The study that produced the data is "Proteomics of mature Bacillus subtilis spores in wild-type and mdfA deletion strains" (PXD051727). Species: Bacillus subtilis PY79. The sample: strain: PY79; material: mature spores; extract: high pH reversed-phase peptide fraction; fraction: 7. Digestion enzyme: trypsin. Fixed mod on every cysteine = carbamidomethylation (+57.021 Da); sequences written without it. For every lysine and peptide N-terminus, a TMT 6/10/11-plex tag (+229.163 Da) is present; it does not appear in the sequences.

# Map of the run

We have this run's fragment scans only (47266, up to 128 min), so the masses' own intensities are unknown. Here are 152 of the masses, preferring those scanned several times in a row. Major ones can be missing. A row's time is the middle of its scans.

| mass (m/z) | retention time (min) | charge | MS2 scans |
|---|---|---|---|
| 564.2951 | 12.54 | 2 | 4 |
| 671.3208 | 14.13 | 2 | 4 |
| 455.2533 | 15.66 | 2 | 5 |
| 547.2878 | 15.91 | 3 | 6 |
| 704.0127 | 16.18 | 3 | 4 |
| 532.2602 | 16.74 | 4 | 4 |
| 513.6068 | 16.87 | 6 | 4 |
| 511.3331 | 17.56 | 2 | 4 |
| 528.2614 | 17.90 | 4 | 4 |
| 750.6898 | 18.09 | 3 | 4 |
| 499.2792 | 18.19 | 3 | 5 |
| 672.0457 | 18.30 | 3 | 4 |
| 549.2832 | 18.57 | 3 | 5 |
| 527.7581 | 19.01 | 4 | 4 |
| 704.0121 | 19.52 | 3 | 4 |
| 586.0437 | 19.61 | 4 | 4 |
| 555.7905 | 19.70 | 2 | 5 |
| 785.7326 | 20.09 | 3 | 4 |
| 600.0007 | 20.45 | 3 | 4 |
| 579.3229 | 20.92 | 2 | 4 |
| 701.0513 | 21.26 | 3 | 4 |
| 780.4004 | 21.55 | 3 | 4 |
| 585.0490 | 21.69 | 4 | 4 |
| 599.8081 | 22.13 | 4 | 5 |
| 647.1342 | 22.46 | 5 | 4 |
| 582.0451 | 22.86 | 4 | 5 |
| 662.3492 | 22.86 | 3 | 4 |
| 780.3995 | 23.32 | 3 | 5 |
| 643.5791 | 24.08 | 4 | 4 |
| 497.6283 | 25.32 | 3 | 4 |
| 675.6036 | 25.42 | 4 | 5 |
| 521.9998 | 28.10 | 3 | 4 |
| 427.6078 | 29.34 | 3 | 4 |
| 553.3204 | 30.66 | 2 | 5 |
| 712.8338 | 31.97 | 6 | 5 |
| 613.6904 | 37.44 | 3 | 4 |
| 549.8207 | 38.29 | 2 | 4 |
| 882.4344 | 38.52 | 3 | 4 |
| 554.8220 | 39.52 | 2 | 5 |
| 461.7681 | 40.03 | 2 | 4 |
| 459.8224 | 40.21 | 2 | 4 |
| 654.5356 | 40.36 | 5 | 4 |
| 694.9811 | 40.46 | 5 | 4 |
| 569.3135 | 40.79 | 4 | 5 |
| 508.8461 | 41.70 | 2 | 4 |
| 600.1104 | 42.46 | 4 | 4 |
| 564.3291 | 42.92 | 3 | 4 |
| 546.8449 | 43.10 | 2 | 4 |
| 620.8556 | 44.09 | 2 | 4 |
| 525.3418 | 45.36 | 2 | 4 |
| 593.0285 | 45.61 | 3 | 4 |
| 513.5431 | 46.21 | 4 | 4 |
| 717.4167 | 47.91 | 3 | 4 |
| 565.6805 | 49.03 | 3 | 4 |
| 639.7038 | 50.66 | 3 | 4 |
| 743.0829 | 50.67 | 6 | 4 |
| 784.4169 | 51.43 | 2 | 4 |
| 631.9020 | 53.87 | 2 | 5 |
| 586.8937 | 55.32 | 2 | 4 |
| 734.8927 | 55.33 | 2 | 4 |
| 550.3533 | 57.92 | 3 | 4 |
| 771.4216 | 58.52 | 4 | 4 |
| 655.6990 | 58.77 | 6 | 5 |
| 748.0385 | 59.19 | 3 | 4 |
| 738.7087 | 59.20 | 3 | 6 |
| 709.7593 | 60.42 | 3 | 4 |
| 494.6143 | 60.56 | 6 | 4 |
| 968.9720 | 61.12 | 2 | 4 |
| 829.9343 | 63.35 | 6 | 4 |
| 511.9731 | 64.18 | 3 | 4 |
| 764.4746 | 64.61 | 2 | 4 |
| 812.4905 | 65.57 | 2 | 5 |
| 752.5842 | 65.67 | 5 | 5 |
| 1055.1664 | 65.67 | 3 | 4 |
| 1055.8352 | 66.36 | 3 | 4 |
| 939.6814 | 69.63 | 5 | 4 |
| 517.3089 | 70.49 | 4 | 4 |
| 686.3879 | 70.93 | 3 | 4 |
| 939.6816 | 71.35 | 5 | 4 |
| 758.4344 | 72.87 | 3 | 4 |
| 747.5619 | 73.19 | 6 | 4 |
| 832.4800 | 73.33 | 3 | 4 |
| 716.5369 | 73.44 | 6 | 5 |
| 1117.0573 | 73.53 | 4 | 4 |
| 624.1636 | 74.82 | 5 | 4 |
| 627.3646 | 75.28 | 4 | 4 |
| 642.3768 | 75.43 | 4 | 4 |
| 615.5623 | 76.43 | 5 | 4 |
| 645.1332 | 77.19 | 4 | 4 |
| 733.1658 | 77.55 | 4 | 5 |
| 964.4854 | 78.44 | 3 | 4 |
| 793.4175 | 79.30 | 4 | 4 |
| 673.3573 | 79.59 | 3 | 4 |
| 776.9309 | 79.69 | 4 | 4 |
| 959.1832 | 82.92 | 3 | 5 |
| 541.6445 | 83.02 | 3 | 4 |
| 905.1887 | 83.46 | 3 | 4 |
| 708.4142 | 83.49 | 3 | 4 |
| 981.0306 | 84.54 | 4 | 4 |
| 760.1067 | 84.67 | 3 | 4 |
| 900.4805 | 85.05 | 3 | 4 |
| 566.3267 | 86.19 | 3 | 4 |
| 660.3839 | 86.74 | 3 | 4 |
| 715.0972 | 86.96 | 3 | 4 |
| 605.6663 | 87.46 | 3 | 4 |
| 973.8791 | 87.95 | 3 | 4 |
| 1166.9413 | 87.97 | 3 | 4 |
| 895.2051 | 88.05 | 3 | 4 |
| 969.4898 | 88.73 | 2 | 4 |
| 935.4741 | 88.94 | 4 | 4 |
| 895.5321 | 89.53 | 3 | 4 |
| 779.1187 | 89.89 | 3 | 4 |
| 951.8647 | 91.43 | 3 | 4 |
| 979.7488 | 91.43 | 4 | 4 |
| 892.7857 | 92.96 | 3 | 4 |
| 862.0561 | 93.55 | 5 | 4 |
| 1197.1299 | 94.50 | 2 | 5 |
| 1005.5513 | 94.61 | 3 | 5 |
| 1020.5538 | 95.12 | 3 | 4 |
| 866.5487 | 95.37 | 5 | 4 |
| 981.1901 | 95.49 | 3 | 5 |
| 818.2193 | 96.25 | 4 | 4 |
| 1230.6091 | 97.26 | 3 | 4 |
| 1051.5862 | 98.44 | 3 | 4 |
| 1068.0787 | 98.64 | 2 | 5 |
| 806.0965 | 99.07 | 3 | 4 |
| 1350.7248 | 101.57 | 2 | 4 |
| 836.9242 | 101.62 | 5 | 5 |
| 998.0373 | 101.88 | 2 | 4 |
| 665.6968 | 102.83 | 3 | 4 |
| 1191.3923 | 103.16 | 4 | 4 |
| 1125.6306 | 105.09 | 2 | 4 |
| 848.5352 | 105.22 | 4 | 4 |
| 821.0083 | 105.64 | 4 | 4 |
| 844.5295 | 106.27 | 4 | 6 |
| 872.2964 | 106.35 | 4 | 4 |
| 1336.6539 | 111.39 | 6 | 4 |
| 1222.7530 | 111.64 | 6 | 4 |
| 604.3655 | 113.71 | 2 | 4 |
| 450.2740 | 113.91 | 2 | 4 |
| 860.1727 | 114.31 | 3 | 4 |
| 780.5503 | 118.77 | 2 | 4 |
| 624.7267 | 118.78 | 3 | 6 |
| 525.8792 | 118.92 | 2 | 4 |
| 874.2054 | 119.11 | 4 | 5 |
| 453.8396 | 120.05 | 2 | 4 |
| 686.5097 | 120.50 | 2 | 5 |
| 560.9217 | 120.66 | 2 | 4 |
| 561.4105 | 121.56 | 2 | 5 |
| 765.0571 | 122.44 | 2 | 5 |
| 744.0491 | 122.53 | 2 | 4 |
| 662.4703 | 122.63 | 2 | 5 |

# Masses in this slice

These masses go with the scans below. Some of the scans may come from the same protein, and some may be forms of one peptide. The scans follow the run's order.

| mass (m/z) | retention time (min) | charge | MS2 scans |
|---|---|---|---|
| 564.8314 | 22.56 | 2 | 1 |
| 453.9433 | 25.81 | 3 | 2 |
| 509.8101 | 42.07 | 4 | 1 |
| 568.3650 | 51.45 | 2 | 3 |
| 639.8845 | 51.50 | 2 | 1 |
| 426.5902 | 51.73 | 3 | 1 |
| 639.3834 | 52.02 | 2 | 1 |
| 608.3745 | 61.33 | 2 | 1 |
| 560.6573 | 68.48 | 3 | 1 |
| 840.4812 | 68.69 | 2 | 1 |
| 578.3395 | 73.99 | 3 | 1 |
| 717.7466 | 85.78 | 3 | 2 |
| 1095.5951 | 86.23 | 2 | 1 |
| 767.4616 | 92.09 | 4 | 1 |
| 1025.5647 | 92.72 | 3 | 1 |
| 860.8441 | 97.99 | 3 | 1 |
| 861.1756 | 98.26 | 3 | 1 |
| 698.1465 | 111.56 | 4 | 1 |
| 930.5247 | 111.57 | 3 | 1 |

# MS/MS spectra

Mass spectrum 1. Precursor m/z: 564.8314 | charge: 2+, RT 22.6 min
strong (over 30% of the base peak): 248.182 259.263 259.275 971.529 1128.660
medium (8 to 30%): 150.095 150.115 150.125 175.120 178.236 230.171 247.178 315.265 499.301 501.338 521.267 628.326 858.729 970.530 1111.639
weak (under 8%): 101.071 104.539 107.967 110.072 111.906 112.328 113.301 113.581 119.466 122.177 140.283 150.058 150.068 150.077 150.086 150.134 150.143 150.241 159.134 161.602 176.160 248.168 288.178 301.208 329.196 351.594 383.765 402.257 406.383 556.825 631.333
Annotation: none made
Best match: no confident match

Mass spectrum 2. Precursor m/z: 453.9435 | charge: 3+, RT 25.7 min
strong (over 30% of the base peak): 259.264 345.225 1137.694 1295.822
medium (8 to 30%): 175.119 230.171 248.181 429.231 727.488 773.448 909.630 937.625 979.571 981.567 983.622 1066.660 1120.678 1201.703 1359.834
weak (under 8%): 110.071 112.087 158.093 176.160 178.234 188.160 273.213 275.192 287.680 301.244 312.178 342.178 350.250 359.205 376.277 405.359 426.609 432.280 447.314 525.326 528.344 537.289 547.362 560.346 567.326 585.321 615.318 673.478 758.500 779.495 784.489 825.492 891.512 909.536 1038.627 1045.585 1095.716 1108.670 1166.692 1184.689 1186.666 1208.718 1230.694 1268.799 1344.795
Annotation: 112.087 is R-NH3 immonium | 158.093 is y1-NH3 | 175.119 is y1 | 230.171 is tag ion | 342.178 is y3-NH3 | 359.205 is y3 | 727.488 is b3-CH4SO | 937.625 is b5-CH4SO | 983.622 is y7
Best match: M[Oxidation]GKPLPSR
Confidence: low
Source protein: Hydroxymethylglutaryl-CoA lyase YngG (yngG, O34873), if the peptide is right

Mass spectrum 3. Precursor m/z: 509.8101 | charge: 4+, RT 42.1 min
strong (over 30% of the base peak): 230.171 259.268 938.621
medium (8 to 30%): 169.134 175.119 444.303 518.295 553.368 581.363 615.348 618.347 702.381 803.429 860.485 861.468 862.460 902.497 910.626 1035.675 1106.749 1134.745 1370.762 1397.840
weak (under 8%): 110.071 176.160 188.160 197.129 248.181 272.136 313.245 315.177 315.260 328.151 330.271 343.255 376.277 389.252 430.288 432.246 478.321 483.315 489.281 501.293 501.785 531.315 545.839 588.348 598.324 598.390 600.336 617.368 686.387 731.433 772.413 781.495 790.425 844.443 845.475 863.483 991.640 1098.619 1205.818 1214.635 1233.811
Annotation: 110.071 is H immonium | 169.134 is PV-CO internal | 175.119 is y1 | 197.129 is PV internal | 230.171 is tag ion | 315.260 is a1 | 328.151 is PET internal | 343.255 is b1 | 389.252 is y3 | 444.303 is b2 | 518.295 is y4 | 553.368 is a3 | 581.363 is b3 | 598.324 is y5-NH3 | 615.348 is y5 | 702.381 is y6 | 803.429 is y7 | 902.497 is y8 | 910.626 is a4 | 938.621 is b4 | 1035.675 is b5 | 1098.619 is y10 | 1106.749 is a6 | 1134.745 is b6 | 1205.818 is a7 | 1233.811 is b7
Best match: ITHKPVVTSPETIR
Confidence: very high
Source protein: L-arabinose isomerase (araA, P94523)

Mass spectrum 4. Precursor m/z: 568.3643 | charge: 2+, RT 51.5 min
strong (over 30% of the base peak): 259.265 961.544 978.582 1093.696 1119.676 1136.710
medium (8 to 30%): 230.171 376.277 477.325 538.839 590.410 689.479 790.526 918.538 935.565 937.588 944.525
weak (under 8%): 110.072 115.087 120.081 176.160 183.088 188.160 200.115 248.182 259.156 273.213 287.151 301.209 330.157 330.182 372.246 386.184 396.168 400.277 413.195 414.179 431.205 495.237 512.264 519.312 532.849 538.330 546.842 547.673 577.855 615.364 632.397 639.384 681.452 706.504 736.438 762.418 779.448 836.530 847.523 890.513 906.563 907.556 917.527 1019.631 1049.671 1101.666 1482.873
Annotation: 120.081 is F immonium | 230.171 is tag ion | 273.213 is a1 | 301.209 is b1 | 372.246 is b2 | 376.277 is y1 | 519.312 is b3 | 632.397 is b4
Best match: AAFLAGK
Confidence: low
Competing matches: AAFIAGK (very low)
Source protein: 1-deoxy-D-xylulose 5-phosphate reductoisomerase (dxr, O31753), if the peptide is right

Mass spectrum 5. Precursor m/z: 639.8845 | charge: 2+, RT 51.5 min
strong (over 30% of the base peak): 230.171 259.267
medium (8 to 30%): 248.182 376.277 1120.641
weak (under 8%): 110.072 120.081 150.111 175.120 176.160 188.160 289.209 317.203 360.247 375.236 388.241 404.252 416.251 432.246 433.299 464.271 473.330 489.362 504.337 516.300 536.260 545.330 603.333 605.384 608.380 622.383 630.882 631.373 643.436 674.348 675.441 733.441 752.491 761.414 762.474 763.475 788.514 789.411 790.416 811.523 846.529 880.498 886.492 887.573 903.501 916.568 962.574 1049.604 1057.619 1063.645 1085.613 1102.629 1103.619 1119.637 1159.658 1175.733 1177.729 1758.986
Annotation: 230.171 is tag ion | 289.209 is a1 | 317.203 is b1 | 360.247 is a2 | 376.277 is y1 | 388.241 is b2 | 489.362 is y2 | 516.300 is b3 | 603.333 is b4 | 675.441 is y3 | 761.414 is a5 | 762.474 is y4 | 763.475 is y4 iso1 | 789.411 is b5 | 790.416 is b5 iso1
Best match: SAQSWLK selected as M+1
Confidence: high
Source protein: 2-oxoglutaramate amidase (mtnU, O31664)

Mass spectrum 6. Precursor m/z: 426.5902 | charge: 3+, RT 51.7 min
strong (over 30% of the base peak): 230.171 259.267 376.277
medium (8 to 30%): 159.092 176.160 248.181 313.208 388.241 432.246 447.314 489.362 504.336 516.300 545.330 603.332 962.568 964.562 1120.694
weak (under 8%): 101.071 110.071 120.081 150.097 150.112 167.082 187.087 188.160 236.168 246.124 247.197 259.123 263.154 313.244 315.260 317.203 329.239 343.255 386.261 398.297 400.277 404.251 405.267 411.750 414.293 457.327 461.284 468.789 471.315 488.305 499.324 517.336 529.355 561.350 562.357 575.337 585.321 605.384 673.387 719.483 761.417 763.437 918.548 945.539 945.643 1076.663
Annotation: 101.071 is Q immonium | 159.092 is W immonium | 230.171 is tag ion | 317.203 is b1 | 376.277 is y1 | 388.241 is b2 | 488.305 is a3 | 489.362 is y2 | 516.300 is b3 | 575.337 is a4 | 585.321 is b4-H2O | 603.332 is b4
Best match: SAQSWLK
Confidence: very high
Source protein: 2-oxoglutaramate amidase (mtnU, O31664)

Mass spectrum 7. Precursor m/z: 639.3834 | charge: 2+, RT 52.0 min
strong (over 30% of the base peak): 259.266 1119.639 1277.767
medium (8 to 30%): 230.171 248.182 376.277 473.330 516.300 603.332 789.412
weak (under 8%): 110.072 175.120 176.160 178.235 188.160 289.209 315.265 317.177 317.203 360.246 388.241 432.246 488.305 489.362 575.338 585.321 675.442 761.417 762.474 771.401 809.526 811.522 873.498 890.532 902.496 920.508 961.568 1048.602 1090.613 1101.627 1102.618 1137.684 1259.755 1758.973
Same neutral mass as scan 6, in a different charge state and at about the same time. Recurring here: scan 6's b1, b2, b3, b4, y1 and y2.
Annotation: 230.171 is tag ion | 289.209 is a1 | 317.203 is b1 | 360.246 is a2 | 376.277 is y1 | 388.241 is b2 | 488.305 is a3 | 489.362 is y2 | 516.300 is b3 | 575.338 is a4 | 585.321 is b4-H2O | 603.332 is b4 | 675.442 is y3 | 761.417 is a5 | 762.474 is y4 | 771.401 is b5-H2O | 789.412 is b5 | 873.498 is y5-NH3 | 890.532 is y5 | 902.496 is b6 | 961.568 is y6 | 1277.767 is precursor
Best match: SAQSWLK
Confidence: very high
Source protein: 2-oxoglutaramate amidase (mtnU, O31664)

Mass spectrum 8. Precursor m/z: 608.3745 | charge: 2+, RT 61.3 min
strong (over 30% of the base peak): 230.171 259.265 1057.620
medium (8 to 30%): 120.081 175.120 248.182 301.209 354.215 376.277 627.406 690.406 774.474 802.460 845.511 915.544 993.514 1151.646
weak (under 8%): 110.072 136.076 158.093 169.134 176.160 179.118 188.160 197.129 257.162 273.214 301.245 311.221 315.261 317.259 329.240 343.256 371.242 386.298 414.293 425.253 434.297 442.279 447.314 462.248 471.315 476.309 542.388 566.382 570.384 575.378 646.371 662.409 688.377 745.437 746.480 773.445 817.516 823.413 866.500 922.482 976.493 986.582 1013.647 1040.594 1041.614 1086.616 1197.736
Annotation: 120.081 is F immonium | 158.093 is y1-NH3 | 175.120 is y1 | 230.171 is tag ion | 257.162 is y2-NH3 | 273.214 is a1 | 301.209 is b1 | 354.215 is y3-NH3 | 371.242 is y3 | 386.298 is a2 | 414.293 is b2 | 425.253 is y4-NH3 | 442.279 is y4 | 471.315 is b3 | 542.388 is a4 | 570.384 is b4 | 627.406 is b5 | 646.371 is y6 | 745.437 is y7 | 746.480 is a6 | 774.474 is b6 | 802.460 is y8 | 817.516 is a7 | 845.511 is b7 | 915.544 is y9
Best match: ALGVGFAPVR
Confidence: very high
Source protein: Adenine phosphoribosyltransferase (apt, O34443)

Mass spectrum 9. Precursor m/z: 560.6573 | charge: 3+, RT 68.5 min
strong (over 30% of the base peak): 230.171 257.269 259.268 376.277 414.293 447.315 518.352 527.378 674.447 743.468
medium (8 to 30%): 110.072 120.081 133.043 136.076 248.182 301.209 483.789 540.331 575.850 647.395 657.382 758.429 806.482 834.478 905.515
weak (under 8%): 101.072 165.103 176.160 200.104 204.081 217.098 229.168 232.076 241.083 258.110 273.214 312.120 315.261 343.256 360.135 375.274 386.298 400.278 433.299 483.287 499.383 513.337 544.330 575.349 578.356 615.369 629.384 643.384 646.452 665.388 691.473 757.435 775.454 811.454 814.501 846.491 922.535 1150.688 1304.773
Annotation: 101.072 is Q immonium | 120.081 is F immonium | 133.043 is C(cam) immonium | 200.104 is AQ internal | 204.081 is CA-CO internal | 230.171 is tag ion | 232.076 is CA internal | 258.110 is QE internal | 273.214 is a1 | 301.209 is b1 | 360.135 is CAQ internal | 376.277 is y1 | 386.298 is a2 | 414.293 is b2 | 447.315 is y2 | 499.383 is a3 | 518.352 is y3 | 527.378 is b3 | 629.384 is y4-H2O | 646.452 is a4 | 647.395 is y4 | 674.447 is b4 | 758.429 is y5-NH3 | 775.454 is y5 | 806.482 is a5 | 834.478 is b5 | 846.491 is y6 | 905.515 is b6
Best match: ALLFCAQEAAK
Confidence: very high
Source protein: Enoyl-[acyl-carrier-protein] reductase [NADPH] FabL (fabL, P71079)

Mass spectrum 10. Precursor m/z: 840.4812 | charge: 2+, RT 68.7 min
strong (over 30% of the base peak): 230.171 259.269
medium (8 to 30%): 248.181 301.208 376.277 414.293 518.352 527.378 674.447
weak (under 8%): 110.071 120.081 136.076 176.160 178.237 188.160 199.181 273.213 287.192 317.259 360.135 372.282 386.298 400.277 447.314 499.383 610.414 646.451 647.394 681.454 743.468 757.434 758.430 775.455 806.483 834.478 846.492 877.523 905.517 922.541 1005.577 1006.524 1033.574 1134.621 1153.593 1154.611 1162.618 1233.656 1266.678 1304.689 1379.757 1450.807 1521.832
Same neutral mass as scan 9, at another charge and at about the same time. Recurring here: scan 9's b5, b6, y1, y2, y3, y4, y5 and y6.
Annotation: 120.081 is F immonium | 230.171 is tag ion | 273.213 is a1 | 301.208 is b1 | 360.135 is CAQ internal | 376.277 is y1 | 386.298 is a2 | 414.293 is b2 | 447.314 is y2 | 499.383 is a3 | 518.352 is y3 | 527.378 is b3 | 646.451 is a4 | 647.394 is y4 | 674.447 is b4 | 758.430 is y5-NH3 | 775.455 is y5 | 806.483 is a5 | 834.478 is b5 | 846.492 is y6 | 877.523 is a6 | 905.517 is b6 | 1005.577 is a7 | 1006.524 is y7 | 1033.574 is b7 | 1134.621 is a8 | 1153.593 is y8 | 1162.618 is b8 | 1233.656 is b9 | 1266.678 is y9 | 1304.689 is b10 | 1379.757 is y10
Best match: ALLFCAQEAAK
Confidence: very high
Source protein: Enoyl-[acyl-carrier-protein] reductase [NADPH] FabL (fabL, P71079)

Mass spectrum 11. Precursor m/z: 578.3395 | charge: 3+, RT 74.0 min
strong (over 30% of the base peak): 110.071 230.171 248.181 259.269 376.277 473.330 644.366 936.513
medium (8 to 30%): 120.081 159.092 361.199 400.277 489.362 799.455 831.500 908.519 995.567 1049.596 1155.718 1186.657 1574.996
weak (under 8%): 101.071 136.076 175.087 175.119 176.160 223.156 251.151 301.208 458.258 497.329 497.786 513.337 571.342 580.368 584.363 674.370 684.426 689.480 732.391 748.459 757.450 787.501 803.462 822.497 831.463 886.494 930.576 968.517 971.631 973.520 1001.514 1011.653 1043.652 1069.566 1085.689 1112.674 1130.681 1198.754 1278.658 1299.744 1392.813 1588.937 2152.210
Annotation: 101.071 is Q immonium | 120.081 is F immonium | 230.171 is tag ion | 301.208 is b1 | 376.277 is y1 | 400.277 is b2 | 473.330 is y2 | 497.329 is b3 | 580.368 is b4-CH4SO | 584.363 is y3-NH3 | 644.366 is b4 | 748.459 is y4 | 757.450 is b5 | 822.497 is b6-CH4SO | 886.494 is b6
Best match: AVPM[Oxidation]IEVFQPK
Confidence: very high
Source protein: 1-deoxy-D-xylulose 5-phosphate reductoisomerase (dxr, O31753)

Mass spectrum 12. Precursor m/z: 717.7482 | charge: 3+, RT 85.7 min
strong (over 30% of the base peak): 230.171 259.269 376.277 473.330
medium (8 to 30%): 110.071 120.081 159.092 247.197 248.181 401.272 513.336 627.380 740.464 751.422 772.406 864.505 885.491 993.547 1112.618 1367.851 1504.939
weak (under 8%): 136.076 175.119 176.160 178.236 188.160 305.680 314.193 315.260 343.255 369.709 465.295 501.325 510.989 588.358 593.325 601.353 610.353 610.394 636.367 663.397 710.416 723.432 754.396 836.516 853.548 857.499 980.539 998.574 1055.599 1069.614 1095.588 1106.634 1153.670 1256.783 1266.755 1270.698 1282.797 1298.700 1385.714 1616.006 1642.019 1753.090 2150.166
Annotation: 110.071 is H immonium | 120.081 is F immonium | 136.076 is Y immonium | 230.171 is tag ion | 376.277 is y1 | 473.330 is y2 | 501.325 is b3 | 588.358 is b4 | 610.394 is y3 | 751.422 is b5 | 836.516 is a6 | 864.505 is b6 | 993.547 is b7 | 1106.634 is b8
Best match: TGLSYIEITSFVHPK selected as M+1
Confidence: very high
Source protein: Hydroxymethylglutaryl-CoA lyase YngG (yngG, O34873)

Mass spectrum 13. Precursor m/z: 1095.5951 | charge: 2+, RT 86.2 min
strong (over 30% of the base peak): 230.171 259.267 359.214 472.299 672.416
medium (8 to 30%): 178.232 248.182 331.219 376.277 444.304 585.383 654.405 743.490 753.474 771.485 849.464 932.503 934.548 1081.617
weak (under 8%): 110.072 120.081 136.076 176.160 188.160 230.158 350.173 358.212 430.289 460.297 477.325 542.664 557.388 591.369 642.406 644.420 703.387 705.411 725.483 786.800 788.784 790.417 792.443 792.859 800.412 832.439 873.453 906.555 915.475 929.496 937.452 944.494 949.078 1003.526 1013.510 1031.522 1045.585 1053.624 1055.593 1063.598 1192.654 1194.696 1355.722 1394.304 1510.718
Annotation: 120.081 is F immonium | 136.076 is Y immonium | 230.171 is tag ion | 331.219 is a1 | 350.173 is SVY internal | 359.214 is b1 | 376.277 is y1 | 444.304 is a2 | 460.297 is y2-NH3 | 472.299 is b2 | 477.325 is y2 | 557.388 is a3 | 585.383 is b3 | 591.369 is y3 | 644.420 is a4 | 654.405 is b4-H2O | 672.416 is b4 | 705.411 is y4 | 743.490 is a5 | 753.474 is b5-H2O | 771.485 is b5 | 792.443 is y5 | 832.439 is y6-NH3 | 849.464 is y6 | 906.555 is a6 | 932.503 is y7-CH4SO | 934.548 is b6 | 1045.585 is y8-CH4SO | 1053.624 is a7 | 1063.598 is b7-H2O | 1081.617 is b7 | 1192.654 is y9-CH4SO | 1194.696 is b8 | 1355.722 is y10-CH4SO
Best match: ELLSVYFIM[Oxidation]GSNNTK
Confidence: very high
Source protein: Thiamine-phosphate synthase (thiE, P39594)

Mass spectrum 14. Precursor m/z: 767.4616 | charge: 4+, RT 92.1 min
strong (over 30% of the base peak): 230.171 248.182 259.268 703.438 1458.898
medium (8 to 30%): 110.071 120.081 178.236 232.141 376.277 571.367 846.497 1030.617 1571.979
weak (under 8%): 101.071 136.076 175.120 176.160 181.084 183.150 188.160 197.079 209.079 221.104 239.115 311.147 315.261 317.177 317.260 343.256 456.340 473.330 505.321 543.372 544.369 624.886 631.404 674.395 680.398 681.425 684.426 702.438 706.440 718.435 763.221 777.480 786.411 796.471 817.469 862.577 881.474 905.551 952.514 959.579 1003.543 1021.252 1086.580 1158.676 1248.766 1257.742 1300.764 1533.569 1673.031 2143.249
Annotation: 101.071 is Q immonium | 110.071 is H immonium | 120.081 is F immonium | 230.171 is tag ion | 315.261 is a1 | 343.256 is b1 | 376.277 is y1 | 456.340 is b2 | 505.321 is y2 | 543.372 is a3 | 571.367 is b3 | 624.886 is y7++ | 681.425 is y8++ | 718.435 is b4 | 846.497 is b5 | 862.577 is y3 | 905.551 is y12++ | 959.579 is b6 | 1030.617 is b7 | 1158.676 is b8 | 1248.766 is y7 | 1257.742 is b9 | 1458.898 is y9 | 1571.979 is y10 | 1673.031 is y11
Best match: IIDFQIAQVHTLPLGSELKEK
Confidence: very high
Source protein: Uncharacterized protein YlqD (ylqD, O31739)
Likely also present: FGFVSNAM[Oxidation]SLWDASPAK, 3+, precursor 768.07. Ions: 544.369 is y3 | 631.404 is y4 | 680.398 is b4 | 702.438 is y5 | 817.469 is y6 | 881.474 is b6 | 952.514 is b7 | 1003.543 is y7

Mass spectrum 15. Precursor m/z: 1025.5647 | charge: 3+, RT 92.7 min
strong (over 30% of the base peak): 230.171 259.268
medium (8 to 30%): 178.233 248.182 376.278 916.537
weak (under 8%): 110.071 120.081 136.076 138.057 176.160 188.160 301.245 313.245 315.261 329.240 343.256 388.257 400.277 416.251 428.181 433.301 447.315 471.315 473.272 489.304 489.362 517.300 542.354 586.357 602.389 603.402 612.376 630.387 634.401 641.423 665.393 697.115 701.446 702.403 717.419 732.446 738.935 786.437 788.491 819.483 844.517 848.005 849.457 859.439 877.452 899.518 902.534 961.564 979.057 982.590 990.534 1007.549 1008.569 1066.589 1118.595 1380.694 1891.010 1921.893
Annotation: 120.081 is F immonium | 136.076 is Y immonium | 230.171 is tag ion | 376.278 is y1 | 388.257 is a1 | 416.251 is b1 | 428.181 is PSEN internal | 489.304 is a2 | 489.362 is y2 | 517.300 is b2 | 542.354 is KPS internal | 602.389 is a3 | 603.402 is y3 | 612.376 is b3-H2O | 630.387 is b3 | 717.419 is b4 | 732.446 is y4 | 738.935 is y9-NH3++ | 819.483 is y5 | 849.457 is a5 | 859.439 is b5-H2O | 877.452 is b5 | 899.518 is y6-NH3 | 916.537 is y6 | 990.534 is b6 | 1118.595 is b7 | 1380.694 is b9
Best match: WTISCLQFDISYGKPSENIK selected as M+1
Confidence: very high
Source protein: 2-oxoglutaramate amidase (mtnU, O31664)

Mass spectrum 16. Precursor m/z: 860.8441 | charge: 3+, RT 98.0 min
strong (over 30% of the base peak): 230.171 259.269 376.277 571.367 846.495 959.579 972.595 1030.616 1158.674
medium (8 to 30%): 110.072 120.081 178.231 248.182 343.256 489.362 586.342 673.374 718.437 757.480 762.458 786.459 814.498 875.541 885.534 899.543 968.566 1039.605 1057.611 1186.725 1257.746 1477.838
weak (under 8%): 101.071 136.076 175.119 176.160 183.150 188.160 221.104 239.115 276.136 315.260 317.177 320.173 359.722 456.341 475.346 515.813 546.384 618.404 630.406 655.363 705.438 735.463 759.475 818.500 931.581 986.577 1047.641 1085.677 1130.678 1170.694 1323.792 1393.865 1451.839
Against scan 14, the neutral mass is about 486.31 Da lighter. The peaks in common include scan 14's b3, b4, b5, b6, b7, b8, b9 and y1. Moved by the same mass: scan 14's y7 to 762.458 (y5 here), y9 to 972.595 (y7 here), y10 to 1085.677 (y8 here), y11 to 1186.725 (y9 here).
Annotation: 101.071 is Q immonium | 110.072 is H immonium | 120.081 is F immonium | 221.104 is HT-H2O internal | 230.171 is tag ion | 239.115 is HT internal | 276.136 is FQ internal | 315.260 is a1 | 343.256 is b1 | 376.277 is y1 | 456.341 is b2 | 489.362 is y2 | 571.367 is b3 | 618.404 is y3 | 705.438 is y4 | 718.437 is b4 | 762.458 is y5 | 818.500 is a5 | 846.495 is b5 | 875.541 is y6 | 931.581 is a6 | 959.579 is b6 | 972.595 is y7 | 1030.616 is b7 | 1085.677 is y8 | 1130.678 is a8 | 1158.674 is b8 | 1186.725 is y9 | 1257.746 is b9 | 1323.792 is y10 | 1477.838 is b11-H2O
Best match: IIDFQIAQVHTLPLGSELK
Confidence: very high
Source protein: Uncharacterized protein YlqD (ylqD, O31739)

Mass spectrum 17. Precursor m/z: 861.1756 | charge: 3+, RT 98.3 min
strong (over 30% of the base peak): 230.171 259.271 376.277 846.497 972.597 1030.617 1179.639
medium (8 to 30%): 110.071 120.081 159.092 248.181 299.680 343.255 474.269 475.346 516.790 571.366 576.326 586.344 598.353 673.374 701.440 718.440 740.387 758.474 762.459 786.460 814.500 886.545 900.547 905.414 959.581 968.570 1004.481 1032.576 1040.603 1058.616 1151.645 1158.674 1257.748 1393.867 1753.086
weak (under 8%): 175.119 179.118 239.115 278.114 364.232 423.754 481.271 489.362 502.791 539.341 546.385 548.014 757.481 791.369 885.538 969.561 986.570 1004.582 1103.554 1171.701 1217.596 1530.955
Annotation: 110.071 is H immonium | 120.081 is F immonium | 230.171 is tag ion | 343.255 is b1 | 376.277 is y1 | 489.362 is y2 | 571.366 is b3 | 718.440 is b4 | 762.459 is y5 | 846.497 is b5 | 959.581 is b6 | 972.597 is y7 | 1030.617 is b7 | 1158.674 is b8 | 1257.748 is b9
Best match: IIDFQIAQVHTLPLGSELK selected as M+1
Confidence: very high
Source protein: Uncharacterized protein YlqD (ylqD, O31739)

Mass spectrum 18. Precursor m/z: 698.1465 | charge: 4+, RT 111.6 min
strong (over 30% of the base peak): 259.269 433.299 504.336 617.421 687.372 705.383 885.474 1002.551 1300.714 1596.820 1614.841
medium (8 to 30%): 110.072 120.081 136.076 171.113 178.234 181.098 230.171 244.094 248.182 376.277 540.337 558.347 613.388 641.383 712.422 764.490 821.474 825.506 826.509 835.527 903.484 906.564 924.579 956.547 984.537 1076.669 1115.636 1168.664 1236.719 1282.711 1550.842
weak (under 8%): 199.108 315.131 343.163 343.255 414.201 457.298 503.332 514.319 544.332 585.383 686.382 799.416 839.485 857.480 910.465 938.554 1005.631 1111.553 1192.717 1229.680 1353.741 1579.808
Annotation: 120.081 is F immonium | 171.113 is VA internal | 181.098 is PT-H2O internal | 199.108 is PT internal | 230.171 is tag ion | 244.094 is NE internal | 315.131 is ANE internal | 343.163 is NEV internal | 343.255 is b1 | 376.277 is y1 | 414.201 is ANEV internal | 433.299 is y2 | 457.298 is b3 | 504.336 is y3 | 540.337 is b4-H2O | 558.347 is b4 | 617.421 is y4 | 641.383 is b5-CH4SO | 687.372 is b5-H2O | 705.383 is b5 | 764.490 is y5 | 835.527 is y6 | 839.485 is b7-CH4SO | 885.474 is b7-H2O | 903.484 is b7 | 906.564 is y7 | 938.554 is b8-CH4SO | 984.537 is b8-H2O | 1002.551 is b8 | 1005.631 is y8 | 1076.669 is y9 | 1115.636 is b9 | 1229.680 is b10 | 1236.719 is b11-CH4SO | 1282.711 is b11-H2O | 1300.714 is b11 | 1353.741 is b12-H2O | 1550.842 is b14-CH4SO | 1596.820 is b14-H2O | 1614.841 is b14
Best match: IGGTM[Oxidation]PTVLNAANEVAVAAFLAGK
Confidence: very high
Source protein: 1-deoxy-D-xylulose 5-phosphate reductoisomerase (dxr, O31753)

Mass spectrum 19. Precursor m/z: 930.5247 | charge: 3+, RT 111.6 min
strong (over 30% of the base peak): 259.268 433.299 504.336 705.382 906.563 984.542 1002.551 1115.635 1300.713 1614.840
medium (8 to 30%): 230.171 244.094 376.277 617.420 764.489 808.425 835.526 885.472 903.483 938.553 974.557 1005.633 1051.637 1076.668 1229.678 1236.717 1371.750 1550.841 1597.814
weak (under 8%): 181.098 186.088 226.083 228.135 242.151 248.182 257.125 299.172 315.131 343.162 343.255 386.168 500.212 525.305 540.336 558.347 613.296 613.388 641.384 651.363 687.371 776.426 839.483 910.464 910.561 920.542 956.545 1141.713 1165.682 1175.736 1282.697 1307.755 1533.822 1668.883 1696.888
The same neutral mass as scan 18, in a different charge state and at about the same time. The peaks in common include that scan's y2, y3, y4, y5, y6, y7, y8 and y9.
Annotation: 186.088 is NA internal | 226.083 is NE-H2O internal | 228.135 is LN internal | 230.171 is tag ion | 242.151 is AVA internal | 244.094 is NE internal | 257.125 is NAA internal | 299.172 is LNA internal | 315.131 is ANE internal | 343.162 is NEV internal | 343.255 is b1 | 376.277 is y1 | 386.168 is AANE internal | 433.299 is y2 | 504.336 is y3 | 525.305 is PTVLN internal | 540.336 is b4-H2O | 558.347 is b4 | 617.420 is y4 | 641.384 is b5-CH4SO | 687.371 is b5-H2O | 705.382 is b5 | 764.489 is y5 | 835.526 is y6 | 839.483 is b7-CH4SO | 885.472 is b7-H2O | 903.483 is b7 | 906.563 is y7 | 938.553 is b8-CH4SO | 974.557 is a8 | 984.542 is b8-H2O | 1002.551 is b8 | 1005.633 is y8 | 1051.637 is b9-CH4SO | 1076.668 is y9 | 1115.635 is b9 | 1165.682 is b10-CH4SO | 1175.736 is y10 | 1229.678 is b10 | 1236.717 is b11-CH4SO | 1282.697 is b11-H2O | 1300.713 is b11 | 1307.755 is b12-CH4SO | 1371.750 is b12 | 1550.841 is b14-CH4SO | 1597.814 is b14-NH3 | 1614.840 is b14 | 1696.888 is b15-NH3
Best match: IGGTM[Oxidation]PTVLNAANEVAVAAFLAGK
Confidence: very high
Source protein: 1-deoxy-D-xylulose 5-phosphate reductoisomerase (dxr, O31753)

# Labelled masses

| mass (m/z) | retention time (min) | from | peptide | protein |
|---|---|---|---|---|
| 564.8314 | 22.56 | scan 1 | unknown | - |
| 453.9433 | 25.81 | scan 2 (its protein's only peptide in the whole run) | M[Oxidation]GKPLPSR (only a guess) | yngG, if the peptide is right (rests on one peptide) |
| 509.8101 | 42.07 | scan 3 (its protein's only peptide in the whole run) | ITHKPVVTSPETIR | araA (rests on one peptide) |
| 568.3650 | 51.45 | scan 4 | AAFLAGK (only a guess) | dxr, if the peptide is right |
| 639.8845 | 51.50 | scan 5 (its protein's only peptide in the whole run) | SAQSWLK selected as M+1 | mtnU (rests on one peptide) |
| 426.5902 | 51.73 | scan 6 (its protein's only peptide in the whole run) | SAQSWLK | mtnU (rests on one peptide) |
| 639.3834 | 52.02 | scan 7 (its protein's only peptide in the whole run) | SAQSWLK | mtnU (rests on one peptide) |
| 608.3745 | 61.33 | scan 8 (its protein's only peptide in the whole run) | ALGVGFAPVR | apt (rests on one peptide) |
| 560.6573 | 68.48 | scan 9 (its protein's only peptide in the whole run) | ALLFCAQEAAK | fabL (rests on one peptide) |
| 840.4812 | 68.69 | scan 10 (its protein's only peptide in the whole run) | ALLFCAQEAAK | fabL (rests on one peptide) |
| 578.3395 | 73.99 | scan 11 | AVPM[Oxidation]IEVFQPK | dxr |
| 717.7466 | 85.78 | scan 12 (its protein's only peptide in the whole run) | TGLSYIEITSFVHPK selected as M+1 | yngG (rests on one peptide) |
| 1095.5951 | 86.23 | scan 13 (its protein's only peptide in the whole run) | ELLSVYFIM[Oxidation]GSNNTK | thiE (rests on one peptide) |
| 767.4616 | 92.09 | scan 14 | IIDFQIAQVHTLPLGSELKEK | ylqD |
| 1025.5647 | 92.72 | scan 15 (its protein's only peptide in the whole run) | WTISCLQFDISYGKPSENIK selected as M+1 | mtnU (rests on one peptide) |
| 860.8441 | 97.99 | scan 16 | IIDFQIAQVHTLPLGSELK | ylqD |
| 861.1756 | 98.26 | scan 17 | IIDFQIAQVHTLPLGSELK selected as M+1 | ylqD |
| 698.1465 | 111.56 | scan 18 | IGGTM[Oxidation]PTVLNAANEVAVAAFLAGK | dxr |
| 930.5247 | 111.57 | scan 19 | IGGTM[Oxidation]PTVLNAANEVAVAAFLAGK | dxr |

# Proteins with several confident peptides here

- Scans 5, 6, 7 and 15: 2 peptides of 2-oxoglutaramate amidase (mtnU, O31664). These scans cover residues 3-22 and 63-69 of its 259 residues.
- Scans 11, 18 and 19: 2 peptides of 1-deoxy-D-xylulose 5-phosphate reductoisomerase (dxr, O31753). These scans cover residues 42-52 and 316-339 of its 383 residues. Scan 4 may belong here too.
- Scans 14, 16 and 17: 2 peptides of Uncharacterized protein YlqD (ylqD, O31739). These scans cover residues 72-92 of its 128 residues.